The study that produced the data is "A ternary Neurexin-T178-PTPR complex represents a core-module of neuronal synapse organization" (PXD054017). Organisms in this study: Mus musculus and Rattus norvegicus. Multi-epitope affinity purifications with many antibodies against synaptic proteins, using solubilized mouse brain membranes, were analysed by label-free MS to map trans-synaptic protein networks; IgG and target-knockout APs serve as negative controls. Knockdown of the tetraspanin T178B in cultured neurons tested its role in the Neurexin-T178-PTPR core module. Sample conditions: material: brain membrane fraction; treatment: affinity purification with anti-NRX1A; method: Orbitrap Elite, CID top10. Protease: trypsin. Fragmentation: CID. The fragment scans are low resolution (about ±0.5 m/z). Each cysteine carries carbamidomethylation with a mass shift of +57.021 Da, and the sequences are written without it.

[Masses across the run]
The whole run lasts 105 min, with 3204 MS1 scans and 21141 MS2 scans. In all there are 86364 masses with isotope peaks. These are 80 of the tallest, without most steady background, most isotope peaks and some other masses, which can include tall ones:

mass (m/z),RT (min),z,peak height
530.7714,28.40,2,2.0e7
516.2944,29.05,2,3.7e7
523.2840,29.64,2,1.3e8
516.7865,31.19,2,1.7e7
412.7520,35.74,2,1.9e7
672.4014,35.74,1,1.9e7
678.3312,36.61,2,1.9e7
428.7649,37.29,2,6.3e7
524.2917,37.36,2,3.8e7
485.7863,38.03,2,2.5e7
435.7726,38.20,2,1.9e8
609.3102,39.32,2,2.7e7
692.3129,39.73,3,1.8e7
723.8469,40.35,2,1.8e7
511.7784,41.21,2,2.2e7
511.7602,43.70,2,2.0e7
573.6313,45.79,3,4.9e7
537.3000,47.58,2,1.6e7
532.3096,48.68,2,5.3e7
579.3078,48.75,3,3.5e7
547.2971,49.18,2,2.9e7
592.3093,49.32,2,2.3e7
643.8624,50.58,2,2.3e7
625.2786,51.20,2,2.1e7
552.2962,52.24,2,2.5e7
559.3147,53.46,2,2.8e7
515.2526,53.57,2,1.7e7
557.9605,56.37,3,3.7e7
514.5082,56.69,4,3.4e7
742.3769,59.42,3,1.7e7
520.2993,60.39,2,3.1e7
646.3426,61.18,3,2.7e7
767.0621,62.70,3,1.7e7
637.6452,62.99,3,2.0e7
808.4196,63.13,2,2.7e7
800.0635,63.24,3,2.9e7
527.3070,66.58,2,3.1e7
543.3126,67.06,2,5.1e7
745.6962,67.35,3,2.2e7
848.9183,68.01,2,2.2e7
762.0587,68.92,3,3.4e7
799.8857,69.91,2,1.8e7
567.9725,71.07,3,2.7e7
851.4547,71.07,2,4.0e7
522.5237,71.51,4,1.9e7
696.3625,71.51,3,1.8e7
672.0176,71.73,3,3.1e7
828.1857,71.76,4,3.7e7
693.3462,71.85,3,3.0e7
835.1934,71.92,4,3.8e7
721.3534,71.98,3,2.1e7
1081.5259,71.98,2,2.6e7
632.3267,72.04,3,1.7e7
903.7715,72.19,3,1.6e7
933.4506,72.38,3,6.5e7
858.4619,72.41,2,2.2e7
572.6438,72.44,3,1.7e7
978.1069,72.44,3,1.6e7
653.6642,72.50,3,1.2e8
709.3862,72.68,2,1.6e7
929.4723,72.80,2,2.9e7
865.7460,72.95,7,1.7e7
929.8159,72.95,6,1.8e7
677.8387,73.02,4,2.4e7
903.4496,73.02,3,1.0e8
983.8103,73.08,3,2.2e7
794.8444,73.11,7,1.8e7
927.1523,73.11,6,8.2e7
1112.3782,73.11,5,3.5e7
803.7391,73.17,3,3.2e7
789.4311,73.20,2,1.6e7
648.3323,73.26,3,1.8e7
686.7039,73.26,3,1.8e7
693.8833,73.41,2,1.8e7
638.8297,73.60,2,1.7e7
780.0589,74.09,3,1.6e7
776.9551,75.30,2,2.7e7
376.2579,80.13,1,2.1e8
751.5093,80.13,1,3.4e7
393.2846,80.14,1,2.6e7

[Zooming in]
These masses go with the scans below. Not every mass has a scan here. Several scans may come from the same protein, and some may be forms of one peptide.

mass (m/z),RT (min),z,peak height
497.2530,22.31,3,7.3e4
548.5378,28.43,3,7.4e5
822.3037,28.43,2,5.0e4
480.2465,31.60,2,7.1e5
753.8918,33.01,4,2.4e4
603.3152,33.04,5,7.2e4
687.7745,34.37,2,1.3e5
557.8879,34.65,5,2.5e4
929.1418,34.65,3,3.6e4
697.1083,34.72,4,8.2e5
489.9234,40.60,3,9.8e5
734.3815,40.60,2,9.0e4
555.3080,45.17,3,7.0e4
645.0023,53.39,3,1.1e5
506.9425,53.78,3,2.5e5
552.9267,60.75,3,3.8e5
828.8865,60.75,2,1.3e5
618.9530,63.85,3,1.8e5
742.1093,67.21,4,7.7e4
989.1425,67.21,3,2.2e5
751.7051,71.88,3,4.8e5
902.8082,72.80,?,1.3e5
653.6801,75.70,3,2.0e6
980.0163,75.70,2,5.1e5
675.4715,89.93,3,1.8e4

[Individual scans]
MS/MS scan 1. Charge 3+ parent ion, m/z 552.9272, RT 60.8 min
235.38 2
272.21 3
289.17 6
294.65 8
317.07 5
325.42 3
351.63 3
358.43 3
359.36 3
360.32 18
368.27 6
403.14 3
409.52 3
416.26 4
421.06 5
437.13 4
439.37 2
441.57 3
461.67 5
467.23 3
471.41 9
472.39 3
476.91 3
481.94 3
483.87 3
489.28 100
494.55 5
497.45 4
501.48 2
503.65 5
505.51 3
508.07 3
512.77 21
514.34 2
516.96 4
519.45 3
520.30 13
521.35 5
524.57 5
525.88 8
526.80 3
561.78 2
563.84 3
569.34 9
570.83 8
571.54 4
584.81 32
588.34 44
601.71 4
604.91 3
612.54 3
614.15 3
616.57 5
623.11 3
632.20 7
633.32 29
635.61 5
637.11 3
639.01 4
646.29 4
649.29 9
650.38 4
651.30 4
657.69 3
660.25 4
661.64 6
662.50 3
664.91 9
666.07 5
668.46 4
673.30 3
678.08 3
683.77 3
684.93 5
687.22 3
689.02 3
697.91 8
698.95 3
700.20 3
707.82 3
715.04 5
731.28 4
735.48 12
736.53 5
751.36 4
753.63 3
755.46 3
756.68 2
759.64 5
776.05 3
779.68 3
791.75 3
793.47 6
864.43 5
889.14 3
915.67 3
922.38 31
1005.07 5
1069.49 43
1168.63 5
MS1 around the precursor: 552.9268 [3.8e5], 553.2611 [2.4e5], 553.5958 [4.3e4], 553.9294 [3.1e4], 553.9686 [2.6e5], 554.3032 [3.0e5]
Fragment annotation: 289.17 (y2 +NR), 360.32 (y3 +A), 489.28 (y4 +E), 588.34 (y5 +V), 294.65 (y5++), 735.48 (y6 +F), 864.43 (y7 +E), 512.77 (y8++ +C), 569.34 (y9++ +L), 520.30 (b4), 793.47 (b6 +LC), 922.38 (b7 +E), 1069.49 (b8 +F), 1168.63 (b9 +V), 584.81 (b9++), 649.29 (b10++ +E), 633.32 (b5 or y10++), 521.35 (b4 iso1), 736.53 (y6 iso1)
Plausible peptides:
1. VYEQLCEFVEANR, 99%

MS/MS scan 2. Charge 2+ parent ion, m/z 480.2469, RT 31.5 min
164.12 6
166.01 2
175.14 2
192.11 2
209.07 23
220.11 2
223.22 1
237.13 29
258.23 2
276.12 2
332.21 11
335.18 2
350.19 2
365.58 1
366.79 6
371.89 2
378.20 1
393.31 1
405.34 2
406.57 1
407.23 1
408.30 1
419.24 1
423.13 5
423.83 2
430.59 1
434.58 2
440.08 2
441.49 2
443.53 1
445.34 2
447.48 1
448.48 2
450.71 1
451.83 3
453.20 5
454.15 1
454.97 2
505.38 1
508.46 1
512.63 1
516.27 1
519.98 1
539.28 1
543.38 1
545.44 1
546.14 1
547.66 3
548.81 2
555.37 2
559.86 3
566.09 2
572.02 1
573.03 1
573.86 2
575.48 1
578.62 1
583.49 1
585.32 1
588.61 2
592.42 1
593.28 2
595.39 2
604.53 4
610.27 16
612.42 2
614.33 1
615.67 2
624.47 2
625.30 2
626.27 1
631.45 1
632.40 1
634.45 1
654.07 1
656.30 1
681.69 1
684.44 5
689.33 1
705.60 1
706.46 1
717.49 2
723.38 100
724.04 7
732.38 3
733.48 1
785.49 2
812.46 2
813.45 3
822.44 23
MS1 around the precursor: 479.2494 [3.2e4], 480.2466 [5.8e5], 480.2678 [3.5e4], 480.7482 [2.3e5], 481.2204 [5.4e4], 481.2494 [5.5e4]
Fragment annotation: 610.27 (y4), 723.38 (y5 +L), 822.44 (y6 +V), 237.13 (b2 +HV), 350.19 (b3 +L), 593.28 (y4-NH3), 220.11 (b2-NH3), 332.21 (b3-H2O), 209.07 (a2)
Plausible peptides:
1. HVLQFCR, 95%

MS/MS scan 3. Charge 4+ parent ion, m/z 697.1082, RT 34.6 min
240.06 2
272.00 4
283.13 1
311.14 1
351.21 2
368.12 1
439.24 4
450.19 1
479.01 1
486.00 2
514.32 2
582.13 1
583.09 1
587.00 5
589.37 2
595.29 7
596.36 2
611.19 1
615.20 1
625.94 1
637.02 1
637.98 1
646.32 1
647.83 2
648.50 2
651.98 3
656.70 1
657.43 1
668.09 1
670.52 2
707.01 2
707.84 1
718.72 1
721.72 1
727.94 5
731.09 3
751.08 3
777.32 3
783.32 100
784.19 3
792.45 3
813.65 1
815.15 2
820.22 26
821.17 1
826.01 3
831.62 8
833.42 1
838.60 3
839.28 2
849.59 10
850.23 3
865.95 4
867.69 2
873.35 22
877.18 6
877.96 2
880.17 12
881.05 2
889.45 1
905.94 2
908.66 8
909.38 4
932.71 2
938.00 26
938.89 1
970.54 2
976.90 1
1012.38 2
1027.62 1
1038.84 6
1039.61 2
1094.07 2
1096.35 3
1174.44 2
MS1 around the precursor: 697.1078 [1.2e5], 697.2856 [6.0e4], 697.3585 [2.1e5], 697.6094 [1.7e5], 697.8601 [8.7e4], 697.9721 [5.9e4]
Fragment annotation: 272.00 (y2 +PR), 595.29 (y5 +PPE), 831.62 (y16++), 880.17 (y17++ +P), 908.66 (y18++ +G), 849.59 (y25+++), 873.35 (y26+++ +A), 439.24 (b5), 783.32 (y15++ or y23+++), 820.22 (y24-NH3+++ or y24-H2O+++), 596.36 (y5 iso1)
Plausible peptides:
1. APAAQPPAEHGPPPPRPAPGPAEPPEPR, 99%

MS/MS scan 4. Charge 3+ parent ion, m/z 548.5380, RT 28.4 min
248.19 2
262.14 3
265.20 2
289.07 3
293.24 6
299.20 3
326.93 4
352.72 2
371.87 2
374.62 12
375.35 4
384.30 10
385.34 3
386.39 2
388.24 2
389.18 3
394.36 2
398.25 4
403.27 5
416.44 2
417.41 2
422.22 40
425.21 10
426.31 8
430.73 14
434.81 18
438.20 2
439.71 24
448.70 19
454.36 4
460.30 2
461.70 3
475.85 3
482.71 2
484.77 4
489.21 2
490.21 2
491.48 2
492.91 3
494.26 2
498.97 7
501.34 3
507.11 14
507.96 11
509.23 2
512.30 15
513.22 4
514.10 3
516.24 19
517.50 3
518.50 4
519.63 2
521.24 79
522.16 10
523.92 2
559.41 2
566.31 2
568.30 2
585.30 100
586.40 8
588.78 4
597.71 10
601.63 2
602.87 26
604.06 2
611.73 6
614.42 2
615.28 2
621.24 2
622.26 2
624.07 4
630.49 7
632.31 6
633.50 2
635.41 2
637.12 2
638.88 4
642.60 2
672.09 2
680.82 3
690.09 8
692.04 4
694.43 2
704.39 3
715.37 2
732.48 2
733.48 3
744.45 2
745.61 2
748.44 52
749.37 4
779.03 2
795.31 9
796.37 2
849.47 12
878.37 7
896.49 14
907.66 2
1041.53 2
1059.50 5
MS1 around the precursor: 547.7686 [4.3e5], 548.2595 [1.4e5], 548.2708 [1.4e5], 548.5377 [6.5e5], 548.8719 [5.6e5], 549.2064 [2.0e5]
Fragment annotation: 262.14 (y2 +SR), 422.22 (y3 +C), 585.30 (y4 +Y), 748.44 (y5 +Y), 849.47 (y6 +T), 425.21 (y6++), 507.11 (y7++ +Y), 630.49 (y9++ +SC), 248.19 (b2 +SC), 632.31 (b5 +HSC), 795.31 (b6 +Y), 398.25 (b6++), 896.49 (b7 +T), 448.70 (b7++), 1059.50 (b8 +Y), 690.09 (y10-H2O++), 878.37 (b7-H2O), 439.71 (b7-H2O++), 521.24 (b8-H2O++), 602.87 (b9-H2O++), 586.40 (y4 iso1), 633.50 (b5 iso1), 749.37 (y5 iso1), 796.37 (b6 iso1)
Plausible peptides:
1. SCHSCYTYYCSR, 99%

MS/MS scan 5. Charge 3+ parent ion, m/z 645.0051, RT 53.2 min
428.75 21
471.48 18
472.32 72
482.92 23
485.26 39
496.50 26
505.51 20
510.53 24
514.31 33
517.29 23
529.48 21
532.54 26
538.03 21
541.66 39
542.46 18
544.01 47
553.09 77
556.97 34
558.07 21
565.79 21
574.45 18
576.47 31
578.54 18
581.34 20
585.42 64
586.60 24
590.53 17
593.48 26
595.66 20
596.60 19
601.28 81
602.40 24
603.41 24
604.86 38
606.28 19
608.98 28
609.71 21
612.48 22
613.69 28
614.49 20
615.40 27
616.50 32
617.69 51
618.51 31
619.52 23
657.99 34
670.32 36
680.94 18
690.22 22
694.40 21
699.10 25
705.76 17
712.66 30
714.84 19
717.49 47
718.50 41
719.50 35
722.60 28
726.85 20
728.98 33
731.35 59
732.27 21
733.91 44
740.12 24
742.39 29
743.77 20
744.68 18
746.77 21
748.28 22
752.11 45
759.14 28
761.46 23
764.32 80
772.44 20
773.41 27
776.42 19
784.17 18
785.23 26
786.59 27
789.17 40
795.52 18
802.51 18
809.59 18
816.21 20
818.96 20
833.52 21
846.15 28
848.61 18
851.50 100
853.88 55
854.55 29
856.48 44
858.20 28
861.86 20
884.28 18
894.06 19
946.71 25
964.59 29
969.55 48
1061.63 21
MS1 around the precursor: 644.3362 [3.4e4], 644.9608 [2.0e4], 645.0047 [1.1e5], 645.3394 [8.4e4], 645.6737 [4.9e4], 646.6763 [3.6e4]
Fragment annotation: 472.32 (y4), 601.28 (y5 +E), 764.32 (y6 +Y), 851.50 (y7 +S), 964.59 (y8 +L), 482.92 (y8++), 853.88 (y15++), 670.32 (b6), 856.48 (b8 +DA), 428.75 (b8++), 969.55 (b9 +I), 485.26 (b9++), 585.42 (b11++ +LS), 731.35 (b13++ +YE), 602.40 (y5 iso1)
Plausible peptides:
1. NLKGQEDAILSYEPVTR, 99%

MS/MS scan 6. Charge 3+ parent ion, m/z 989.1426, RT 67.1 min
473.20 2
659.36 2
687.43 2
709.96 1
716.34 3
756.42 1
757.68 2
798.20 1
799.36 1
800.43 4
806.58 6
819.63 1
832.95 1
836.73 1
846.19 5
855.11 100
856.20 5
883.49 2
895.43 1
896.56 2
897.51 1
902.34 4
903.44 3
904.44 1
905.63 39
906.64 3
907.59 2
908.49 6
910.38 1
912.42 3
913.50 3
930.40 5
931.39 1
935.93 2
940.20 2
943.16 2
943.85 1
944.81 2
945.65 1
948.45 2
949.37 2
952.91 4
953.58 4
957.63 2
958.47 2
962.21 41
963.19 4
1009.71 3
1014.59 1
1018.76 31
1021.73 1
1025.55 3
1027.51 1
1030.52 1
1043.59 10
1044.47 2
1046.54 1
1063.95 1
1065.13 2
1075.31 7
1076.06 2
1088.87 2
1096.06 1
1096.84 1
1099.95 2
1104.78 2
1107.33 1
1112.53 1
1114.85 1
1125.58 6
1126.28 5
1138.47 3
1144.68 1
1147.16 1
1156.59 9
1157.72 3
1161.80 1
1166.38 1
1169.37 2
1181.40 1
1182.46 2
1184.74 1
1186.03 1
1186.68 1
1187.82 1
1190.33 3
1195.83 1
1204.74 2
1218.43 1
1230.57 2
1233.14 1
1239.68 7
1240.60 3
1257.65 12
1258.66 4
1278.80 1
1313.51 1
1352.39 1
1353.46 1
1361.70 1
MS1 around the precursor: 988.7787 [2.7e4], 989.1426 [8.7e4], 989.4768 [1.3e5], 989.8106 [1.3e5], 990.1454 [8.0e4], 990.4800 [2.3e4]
Fragment annotation: 806.58 (y16++), 855.11 (y17++ +P), 905.63 (y18++ +T), 962.21 (y19++ +L), 1018.76 (y20++ +I), 1075.31 (y21++ +L), 1125.58 (y22++ +T), 1190.33 (y23++ +E), 716.34 (b7), 930.40 (b9 +TL), 1043.59 (b10 +I), 1156.59 (b11 +L), 1257.65 (b12 +T), 896.56 (y18-H2O++), 912.42 (b9-H2O), 1025.55 (b10-H2O), 1239.68 (b12-H2O), 931.39 (b9 iso1), 1044.47 (b10 iso1), 1157.72 (b11 iso1), 1240.60 (b12-H2O iso1), 1258.66 (b12 iso1)
Plausible peptides:
1. GGEPDMETLILTPPPGTAGLDEEGEAGRR, 90%

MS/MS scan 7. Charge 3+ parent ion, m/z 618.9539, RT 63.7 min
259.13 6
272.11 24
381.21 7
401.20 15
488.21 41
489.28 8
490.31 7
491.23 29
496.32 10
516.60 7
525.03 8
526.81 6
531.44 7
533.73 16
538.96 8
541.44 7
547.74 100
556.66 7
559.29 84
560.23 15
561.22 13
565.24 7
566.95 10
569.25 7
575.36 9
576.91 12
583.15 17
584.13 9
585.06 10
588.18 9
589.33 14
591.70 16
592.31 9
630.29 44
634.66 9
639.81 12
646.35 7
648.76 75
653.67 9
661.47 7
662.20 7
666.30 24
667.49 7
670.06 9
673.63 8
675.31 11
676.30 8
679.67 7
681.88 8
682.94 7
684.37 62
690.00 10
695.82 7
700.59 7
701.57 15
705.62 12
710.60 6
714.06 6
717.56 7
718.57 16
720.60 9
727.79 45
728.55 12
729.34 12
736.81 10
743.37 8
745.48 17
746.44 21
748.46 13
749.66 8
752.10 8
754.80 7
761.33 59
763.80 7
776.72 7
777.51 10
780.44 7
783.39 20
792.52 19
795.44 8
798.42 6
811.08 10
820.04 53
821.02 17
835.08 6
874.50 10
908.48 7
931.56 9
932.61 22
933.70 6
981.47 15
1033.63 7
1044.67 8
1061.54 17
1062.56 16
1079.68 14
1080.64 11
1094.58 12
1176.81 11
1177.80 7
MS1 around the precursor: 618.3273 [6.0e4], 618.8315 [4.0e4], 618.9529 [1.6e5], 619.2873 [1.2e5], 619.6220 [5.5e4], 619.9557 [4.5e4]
Fragment annotation: 272.11 (y2 +PR), 401.20 (y3 +E), 488.21 (y4 +S), 630.29 (y6 +AA), 761.33 (y7 +M), 381.21 (y7++), 874.50 (y8 +I), 583.15 (y10++ +CM), 981.47 (b8), 491.23 (b8++), 1094.58 (b9 +I), 547.74 (b9++), 684.37 (b12++ +MAA), 727.79 (b13++ +S), 792.52 (b14++ +E), 743.37 (y7-H2O), 675.31 (b12-H2O++), 783.39 (b14-H2O++), 559.29 (y5 or b5), 639.81 (b11-H2O++ or y11-H2O++), 648.76 (y11++ or b11++), 489.28 (y4 iso1)
Plausible peptides:
1. TGRPFMCMIMAASEPR, 99%

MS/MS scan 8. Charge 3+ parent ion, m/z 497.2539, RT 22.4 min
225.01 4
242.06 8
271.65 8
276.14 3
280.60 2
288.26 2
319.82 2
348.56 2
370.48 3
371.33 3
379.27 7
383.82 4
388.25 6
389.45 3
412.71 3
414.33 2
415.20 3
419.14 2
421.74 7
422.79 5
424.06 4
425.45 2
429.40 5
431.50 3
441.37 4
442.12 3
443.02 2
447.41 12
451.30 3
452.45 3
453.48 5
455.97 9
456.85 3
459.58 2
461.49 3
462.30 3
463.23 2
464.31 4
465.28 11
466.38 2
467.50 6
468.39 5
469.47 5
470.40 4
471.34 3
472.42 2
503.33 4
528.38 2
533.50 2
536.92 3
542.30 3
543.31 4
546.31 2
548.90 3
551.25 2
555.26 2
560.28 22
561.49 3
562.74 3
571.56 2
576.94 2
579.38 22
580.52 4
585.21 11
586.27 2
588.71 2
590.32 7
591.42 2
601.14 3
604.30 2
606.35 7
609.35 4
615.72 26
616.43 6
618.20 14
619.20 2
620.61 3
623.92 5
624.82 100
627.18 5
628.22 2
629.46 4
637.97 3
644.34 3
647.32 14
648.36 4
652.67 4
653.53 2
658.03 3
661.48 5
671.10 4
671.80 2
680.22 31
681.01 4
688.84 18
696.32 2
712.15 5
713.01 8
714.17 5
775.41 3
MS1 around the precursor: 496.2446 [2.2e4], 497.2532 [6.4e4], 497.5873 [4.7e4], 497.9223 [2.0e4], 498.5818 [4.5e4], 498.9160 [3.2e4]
Fragment annotation: 503.33 (y4), 590.32 (y5 +S), 775.41 (y7 +NA), 560.28 (y10++ +ESQ), 624.82 (y11++ +E), 688.84 (y12++ +Q), 615.72 (b11++ or y11-H2O++), 680.22 (y12-H2O++ or y12-NH3++), 591.42 (y5 iso1)
Plausible peptides:
1. LQEESQNASDKLK, 99%

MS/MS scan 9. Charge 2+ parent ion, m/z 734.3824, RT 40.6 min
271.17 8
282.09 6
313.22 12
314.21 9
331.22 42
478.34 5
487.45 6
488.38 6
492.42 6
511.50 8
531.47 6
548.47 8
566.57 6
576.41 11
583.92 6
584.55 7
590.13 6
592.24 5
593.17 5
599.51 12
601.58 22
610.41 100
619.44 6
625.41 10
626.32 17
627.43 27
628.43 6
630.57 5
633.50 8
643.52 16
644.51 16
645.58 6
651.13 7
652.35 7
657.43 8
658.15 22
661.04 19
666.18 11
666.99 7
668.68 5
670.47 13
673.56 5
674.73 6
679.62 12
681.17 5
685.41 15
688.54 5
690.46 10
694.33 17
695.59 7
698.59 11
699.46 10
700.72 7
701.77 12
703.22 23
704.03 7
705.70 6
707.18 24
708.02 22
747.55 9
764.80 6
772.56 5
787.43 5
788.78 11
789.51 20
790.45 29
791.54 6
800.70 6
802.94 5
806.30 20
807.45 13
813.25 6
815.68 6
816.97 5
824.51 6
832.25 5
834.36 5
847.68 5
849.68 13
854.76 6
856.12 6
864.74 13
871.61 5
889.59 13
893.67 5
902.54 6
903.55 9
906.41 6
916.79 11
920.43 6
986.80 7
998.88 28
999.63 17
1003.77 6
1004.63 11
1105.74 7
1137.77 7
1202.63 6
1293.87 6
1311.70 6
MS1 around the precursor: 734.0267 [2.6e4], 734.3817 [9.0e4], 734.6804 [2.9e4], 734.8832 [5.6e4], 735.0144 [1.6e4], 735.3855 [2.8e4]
Fragment annotation: 331.22 (y2 +RR), 644.51 (y5 +PTD), 920.43 (y7 +IY), 511.50 (y8++ +T), 610.41 (y10++ +PT), 661.04 (y11++ +T), 548.47 (b5), 824.51 (b7 +IY), 313.22 (y2-H2O), 626.32 (y5-H2O), 627.43 (y5-NH3), 789.51 (y6-H2O), 790.45 (y6-NH3), 902.54 (y7-H2O), 1202.63 (y10-NH3), 806.30 (b7-H2O), 903.55 (b8-H2O or y7-NH3), 1004.63 (b9-H2O or y8-NH3), 628.43 (y5-NH3 iso1), 645.58 (y5 iso1), 791.54 (y6-NH3 iso1)
Plausible peptides:
1. FTPTTIYPTDRR, 99%

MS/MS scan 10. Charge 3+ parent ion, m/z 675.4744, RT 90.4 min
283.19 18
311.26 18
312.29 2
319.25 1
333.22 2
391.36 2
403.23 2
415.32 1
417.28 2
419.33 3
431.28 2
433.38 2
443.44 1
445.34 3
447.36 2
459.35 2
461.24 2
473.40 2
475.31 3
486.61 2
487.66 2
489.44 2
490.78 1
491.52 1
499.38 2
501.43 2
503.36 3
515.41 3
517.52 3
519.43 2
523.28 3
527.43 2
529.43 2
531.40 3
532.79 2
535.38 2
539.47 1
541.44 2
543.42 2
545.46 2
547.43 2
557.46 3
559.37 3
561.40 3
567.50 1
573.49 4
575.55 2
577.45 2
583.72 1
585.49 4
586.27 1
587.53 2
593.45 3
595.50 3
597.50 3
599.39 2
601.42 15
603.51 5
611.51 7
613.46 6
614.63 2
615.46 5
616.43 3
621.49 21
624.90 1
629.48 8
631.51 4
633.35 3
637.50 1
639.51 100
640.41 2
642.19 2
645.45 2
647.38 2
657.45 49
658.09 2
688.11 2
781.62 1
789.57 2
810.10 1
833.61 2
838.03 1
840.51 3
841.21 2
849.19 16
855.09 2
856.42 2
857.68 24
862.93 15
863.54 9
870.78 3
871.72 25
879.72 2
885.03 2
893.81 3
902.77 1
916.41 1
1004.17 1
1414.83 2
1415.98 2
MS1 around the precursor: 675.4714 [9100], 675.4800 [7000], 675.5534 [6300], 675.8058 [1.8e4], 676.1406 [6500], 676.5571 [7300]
Fragment annotation: no assignments
Plausible peptides: no confident match

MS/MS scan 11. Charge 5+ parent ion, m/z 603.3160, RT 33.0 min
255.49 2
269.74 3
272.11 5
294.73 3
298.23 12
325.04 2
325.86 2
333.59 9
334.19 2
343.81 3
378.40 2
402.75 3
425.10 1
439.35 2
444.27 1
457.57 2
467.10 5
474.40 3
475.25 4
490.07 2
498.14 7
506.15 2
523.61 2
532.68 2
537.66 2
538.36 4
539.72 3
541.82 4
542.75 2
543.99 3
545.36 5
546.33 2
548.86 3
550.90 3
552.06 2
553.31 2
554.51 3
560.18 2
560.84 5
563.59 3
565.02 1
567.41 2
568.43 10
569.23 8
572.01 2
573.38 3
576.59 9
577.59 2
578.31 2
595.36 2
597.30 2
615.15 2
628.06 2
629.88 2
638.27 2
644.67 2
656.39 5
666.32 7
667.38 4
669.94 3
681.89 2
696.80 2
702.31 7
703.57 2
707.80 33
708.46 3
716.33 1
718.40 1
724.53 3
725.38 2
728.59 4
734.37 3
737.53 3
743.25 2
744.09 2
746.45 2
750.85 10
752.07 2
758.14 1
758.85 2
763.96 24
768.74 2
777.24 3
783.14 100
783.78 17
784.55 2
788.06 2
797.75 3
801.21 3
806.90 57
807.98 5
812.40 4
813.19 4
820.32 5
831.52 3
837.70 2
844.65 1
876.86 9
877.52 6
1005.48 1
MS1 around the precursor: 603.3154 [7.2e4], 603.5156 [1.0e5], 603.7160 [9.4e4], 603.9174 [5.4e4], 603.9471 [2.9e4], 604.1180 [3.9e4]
Against scan 3, this peptide measures about 227.14 Da heavier. Recurring here: scan 3's y2, y5 and y16++. Shifted by that mass: that scan's b5 to 666.32 (b7 here).
Fragment annotation: 272.11 (y2 +PR), 498.14 (y4 +PE), 595.36 (y5 +P), 298.23 (y5++), 831.52 (y16++), 750.85 (y22+++), 467.10 (b5), 538.36 (b6 +A), 666.32 (b7 +Q), 333.59 (b7++), 707.80 (b22+++), 763.96 (b24+++ +PA), 806.90 (b25+++ +E), 783.14 (y15++ or y23+++), 667.38 (b7 iso1)
Plausible peptides:
1. ARAPAAQPPAEHGPPPPRPAPGPAEPPEPR, 99%

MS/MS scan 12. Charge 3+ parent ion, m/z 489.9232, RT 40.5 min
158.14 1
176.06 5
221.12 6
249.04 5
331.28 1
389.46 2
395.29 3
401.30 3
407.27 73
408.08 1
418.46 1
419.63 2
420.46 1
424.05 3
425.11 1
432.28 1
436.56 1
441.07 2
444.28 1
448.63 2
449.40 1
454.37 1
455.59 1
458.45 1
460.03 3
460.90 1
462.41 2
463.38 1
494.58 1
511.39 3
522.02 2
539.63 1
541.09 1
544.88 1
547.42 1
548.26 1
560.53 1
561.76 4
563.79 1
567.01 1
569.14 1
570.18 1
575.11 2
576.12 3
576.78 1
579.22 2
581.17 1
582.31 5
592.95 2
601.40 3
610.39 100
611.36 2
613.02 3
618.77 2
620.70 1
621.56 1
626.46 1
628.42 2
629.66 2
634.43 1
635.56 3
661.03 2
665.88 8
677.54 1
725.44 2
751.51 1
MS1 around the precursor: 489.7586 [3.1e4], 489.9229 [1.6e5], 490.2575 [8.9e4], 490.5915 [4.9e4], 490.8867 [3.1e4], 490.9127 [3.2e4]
Fragment annotation: 511.39 (y8++), 561.76 (y9++ +T), 610.39 (y10++ +P), 407.27 (y10+++), 249.04 (b2 +FT), 221.12 (a2)
Plausible peptides:
1. FTPTTIYPTDRR, 99%

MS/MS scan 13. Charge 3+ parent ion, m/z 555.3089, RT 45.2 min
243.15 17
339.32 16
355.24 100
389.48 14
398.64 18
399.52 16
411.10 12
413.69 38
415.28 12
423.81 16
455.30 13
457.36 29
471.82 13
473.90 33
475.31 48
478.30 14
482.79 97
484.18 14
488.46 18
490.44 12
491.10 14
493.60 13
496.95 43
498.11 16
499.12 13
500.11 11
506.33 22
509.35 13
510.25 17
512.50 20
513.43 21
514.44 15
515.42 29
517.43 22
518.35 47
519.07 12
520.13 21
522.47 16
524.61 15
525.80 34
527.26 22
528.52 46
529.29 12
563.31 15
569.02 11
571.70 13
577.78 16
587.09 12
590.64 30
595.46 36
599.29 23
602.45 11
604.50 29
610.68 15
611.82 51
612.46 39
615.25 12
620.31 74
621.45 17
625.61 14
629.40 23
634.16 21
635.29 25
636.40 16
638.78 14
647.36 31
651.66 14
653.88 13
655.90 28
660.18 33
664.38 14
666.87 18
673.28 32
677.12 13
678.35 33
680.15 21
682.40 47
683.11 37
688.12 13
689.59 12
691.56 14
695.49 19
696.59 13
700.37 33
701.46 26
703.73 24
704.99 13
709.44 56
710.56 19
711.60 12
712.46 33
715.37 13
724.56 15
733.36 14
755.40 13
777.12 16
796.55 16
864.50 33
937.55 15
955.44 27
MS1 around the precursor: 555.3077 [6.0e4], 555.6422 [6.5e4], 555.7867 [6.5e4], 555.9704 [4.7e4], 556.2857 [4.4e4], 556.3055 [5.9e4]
Fragment annotation: 515.42 (y4), 612.46 (y5 +P), 709.44 (y6 +P), 796.55 (y7 +S), 482.79 (y9++ +PA), 518.35 (y10++ +A), 569.02 (y11++ +T), 604.50 (y12++ +A), 689.59 (y14++ +GL), 457.36 (b5), 528.52 (b6 +A), 629.40 (b7 +T), 700.37 (b8 +A), 955.44 (b11 +PAS), 478.30 (b11++), 710.56 (y6 iso1)
Plausible peptides:
1. ASQGLATAPASPPVLQR, 99%

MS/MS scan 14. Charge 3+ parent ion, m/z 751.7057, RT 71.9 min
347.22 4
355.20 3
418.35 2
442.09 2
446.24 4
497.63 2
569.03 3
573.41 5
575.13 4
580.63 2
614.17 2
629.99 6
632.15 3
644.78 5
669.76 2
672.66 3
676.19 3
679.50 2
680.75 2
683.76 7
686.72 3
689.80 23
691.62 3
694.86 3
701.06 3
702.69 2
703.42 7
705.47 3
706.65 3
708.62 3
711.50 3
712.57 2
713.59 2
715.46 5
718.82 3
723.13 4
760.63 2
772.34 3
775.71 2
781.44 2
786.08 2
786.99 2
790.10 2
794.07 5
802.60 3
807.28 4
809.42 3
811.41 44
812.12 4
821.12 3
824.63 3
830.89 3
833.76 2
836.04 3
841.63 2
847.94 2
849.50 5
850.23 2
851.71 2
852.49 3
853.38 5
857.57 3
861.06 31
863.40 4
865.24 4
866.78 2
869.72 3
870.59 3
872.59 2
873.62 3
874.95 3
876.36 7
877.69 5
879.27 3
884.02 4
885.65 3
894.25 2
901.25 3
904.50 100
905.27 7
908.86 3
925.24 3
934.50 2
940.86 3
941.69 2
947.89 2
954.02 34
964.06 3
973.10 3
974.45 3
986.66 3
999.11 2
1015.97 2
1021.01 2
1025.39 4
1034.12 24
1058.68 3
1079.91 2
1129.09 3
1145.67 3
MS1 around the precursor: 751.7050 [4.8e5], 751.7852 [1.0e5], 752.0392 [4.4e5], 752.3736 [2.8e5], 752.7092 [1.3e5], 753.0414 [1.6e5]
Fragment annotation: 872.59 (y7), 1058.68 (y9 +GE), 1145.67 (y10 +S), 811.41 (y14++), 861.06 (y15++ +V), 904.50 (y16++ +S), 954.02 (y17++ +V), 1034.12 (y18++ +C), 689.80 (y18+++), 347.22 (b3 +GEC), 446.24 (b4 +V)
Plausible peptides:
1. GECVSVESFISGEDIKEIVR, 99%

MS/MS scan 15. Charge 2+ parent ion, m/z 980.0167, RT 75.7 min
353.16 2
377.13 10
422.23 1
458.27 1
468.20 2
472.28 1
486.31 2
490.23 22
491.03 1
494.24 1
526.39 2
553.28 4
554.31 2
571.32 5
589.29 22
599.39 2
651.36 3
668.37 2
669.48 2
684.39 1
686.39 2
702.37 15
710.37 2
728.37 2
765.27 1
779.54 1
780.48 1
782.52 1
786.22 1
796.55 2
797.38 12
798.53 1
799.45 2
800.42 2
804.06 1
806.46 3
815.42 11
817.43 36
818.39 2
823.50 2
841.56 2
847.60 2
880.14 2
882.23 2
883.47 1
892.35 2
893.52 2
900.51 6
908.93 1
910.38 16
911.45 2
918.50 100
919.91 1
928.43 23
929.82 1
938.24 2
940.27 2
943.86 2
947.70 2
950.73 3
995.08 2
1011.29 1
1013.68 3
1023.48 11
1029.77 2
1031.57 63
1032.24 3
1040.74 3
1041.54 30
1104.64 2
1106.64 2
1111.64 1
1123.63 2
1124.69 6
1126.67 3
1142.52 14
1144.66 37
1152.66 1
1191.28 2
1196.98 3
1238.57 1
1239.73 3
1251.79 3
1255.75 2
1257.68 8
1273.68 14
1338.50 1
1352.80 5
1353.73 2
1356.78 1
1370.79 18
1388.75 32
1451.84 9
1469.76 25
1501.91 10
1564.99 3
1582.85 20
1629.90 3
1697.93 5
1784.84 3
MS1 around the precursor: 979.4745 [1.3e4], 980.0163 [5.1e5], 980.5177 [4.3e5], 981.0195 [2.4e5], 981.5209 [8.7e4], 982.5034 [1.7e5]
Fragment annotation: 377.13 (y3 +DSR), 490.23 (y4 +I), 589.29 (y5 +V), 702.37 (y6 +L), 817.43 (y7 +D), 918.50 (y8 +T), 1031.57 (y9 +I), 1144.66 (y10 +L), 1273.68 (y11 +E), 1388.75 (y12 +D), 1501.91 (y13 +L), 1629.90 (y14 +Q), 880.14 (y15++ +E), 686.39 (b6), 815.42 (b7 +E), 928.43 (b8 +L), 1041.54 (b9 +I), 1142.52 (b10 +T), 1257.68 (b11 +D), 1370.79 (b12 +L), 1469.76 (b13 +V), 1582.85 (b14 +I), 1697.93 (b15 +D), 1784.84 (b16 +S), 799.45 (y7-H2O), 1126.67 (y10-H2O), 806.46 (y14-H2O++), 553.28 (b5-H2O), 668.37 (b6-H2O), 797.38 (b7-H2O), 910.38 (b8-H2O), 1023.48 (b9-H2O), 1124.69 (b10-H2O), 1239.73 (b11-H2O), 1352.80 (b12-H2O), 1451.84 (b13-H2O), 1564.99 (b14-H2O), 798.53 (b7-H2O iso1), 818.39 (y7 iso1)
Plausible peptides:
1. SLEQLDELITDLVIDSR, 99%

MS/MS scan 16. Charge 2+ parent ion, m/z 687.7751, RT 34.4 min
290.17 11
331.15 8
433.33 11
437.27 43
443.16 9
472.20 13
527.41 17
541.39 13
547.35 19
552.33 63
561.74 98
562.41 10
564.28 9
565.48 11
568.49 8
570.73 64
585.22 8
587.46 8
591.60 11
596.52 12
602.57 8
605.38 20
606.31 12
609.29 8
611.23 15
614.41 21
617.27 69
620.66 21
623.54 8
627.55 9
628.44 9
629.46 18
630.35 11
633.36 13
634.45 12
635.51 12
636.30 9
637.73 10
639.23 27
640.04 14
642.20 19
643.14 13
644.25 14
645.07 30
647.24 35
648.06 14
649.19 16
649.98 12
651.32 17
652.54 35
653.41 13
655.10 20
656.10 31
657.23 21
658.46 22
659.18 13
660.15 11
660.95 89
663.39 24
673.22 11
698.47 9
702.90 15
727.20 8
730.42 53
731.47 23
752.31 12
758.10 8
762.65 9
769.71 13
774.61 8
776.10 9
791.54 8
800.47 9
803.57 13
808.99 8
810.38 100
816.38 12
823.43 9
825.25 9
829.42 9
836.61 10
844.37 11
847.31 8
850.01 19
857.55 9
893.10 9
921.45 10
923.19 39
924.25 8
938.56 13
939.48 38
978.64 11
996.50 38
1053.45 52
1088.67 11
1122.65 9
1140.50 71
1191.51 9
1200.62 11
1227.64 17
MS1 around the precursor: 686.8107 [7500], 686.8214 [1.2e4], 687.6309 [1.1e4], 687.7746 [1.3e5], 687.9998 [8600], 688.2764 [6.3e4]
Fragment annotation: 290.17 (y2 +DR), 437.27 (y3 +F), 552.33 (y4 +D), 810.38 (y6 +EE), 939.48 (y7 +E), 996.50 (y8 +G), 1053.45 (y9 +G), 527.41 (y9++), 1140.50 (y10 +S), 570.73 (y10++), 1227.64 (y11 +S), 614.41 (y11++), 823.43 (b8), 921.45 (y7-H2O)
Plausible peptides:
1. FSSGGEEEDFDR, 99%

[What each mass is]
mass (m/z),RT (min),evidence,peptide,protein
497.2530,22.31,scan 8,LQEESQNASDKLK,Sipa1l1
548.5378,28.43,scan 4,SCHSCYTYYCSR,Ajm1
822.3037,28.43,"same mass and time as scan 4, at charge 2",SCHSCYTYYCSR,Ajm1
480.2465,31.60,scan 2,HVLQFCR,Ajm1
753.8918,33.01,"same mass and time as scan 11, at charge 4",ARAPAAQPPAEHGPPPPRPAPGPAEPPEPR,Rims1
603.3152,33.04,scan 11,ARAPAAQPPAEHGPPPPRPAPGPAEPPEPR,Rims1
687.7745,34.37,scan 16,FSSGGEEEDFDR,Ablim3
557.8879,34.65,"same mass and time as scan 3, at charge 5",APAAQPPAEHGPPPPRPAPGPAEPPEPR,Rims1
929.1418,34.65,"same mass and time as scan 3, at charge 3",APAAQPPAEHGPPPPRPAPGPAEPPEPR,Rims1
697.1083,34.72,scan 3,APAAQPPAEHGPPPPRPAPGPAEPPEPR,Rims1
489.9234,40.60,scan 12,FTPTTIYPTDRR,Ajm1
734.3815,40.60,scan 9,FTPTTIYPTDRR,Ajm1
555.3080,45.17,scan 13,ASQGLATAPASPPVLQR,Ajm1
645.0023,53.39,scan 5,NLKGQEDAILSYEPVTR,a variant or close relative of Dlg3
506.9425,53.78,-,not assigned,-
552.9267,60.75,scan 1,VYEQLCEFVEANR,Ajm1
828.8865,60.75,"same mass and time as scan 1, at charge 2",VYEQLCEFVEANR,Ajm1
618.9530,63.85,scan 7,TGRPFMCMIMAASEPR,Ajm1
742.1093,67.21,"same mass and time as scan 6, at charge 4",GGEPDMETLILTPPPGTAGLDEEGEAGRR,Ajm1
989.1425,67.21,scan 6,GGEPDMETLILTPPPGTAGLDEEGEAGRR,Ajm1
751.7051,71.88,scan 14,GECVSVESFISGEDIKEIVR,Sipa1l1
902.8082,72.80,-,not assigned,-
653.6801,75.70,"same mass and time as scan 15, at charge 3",SLEQLDELITDLVIDSR,Ajm1
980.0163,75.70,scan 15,SLEQLDELITDLVIDSR,Ajm1
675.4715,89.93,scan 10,not assigned,-

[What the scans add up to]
- Scans 1, 2, 4, 6, 7, 9, 12, 13 and 15: 8 peptides of Apical junction component 1 homolog (Ajm1, A2AJA9). These scans cover residues 99-115, 576-592, 685-696, 721-727, 863-891, 918-930 and 932-959 of its 974 residues.
- Scans 3 and 11: 2 peptides of Regulating synaptic membrane exocytosis 1 (Rims1, F6VBV0). These scans cover residues 450-479 of its 1666 residues.
- Scans 8 and 14: 2 peptides of Signal-induced proliferation-associated 1-like protein 1 (Sipa1l1, Q8C0T5). These scans cover residues 921-940 and 1757-1769 of its 1782 residues.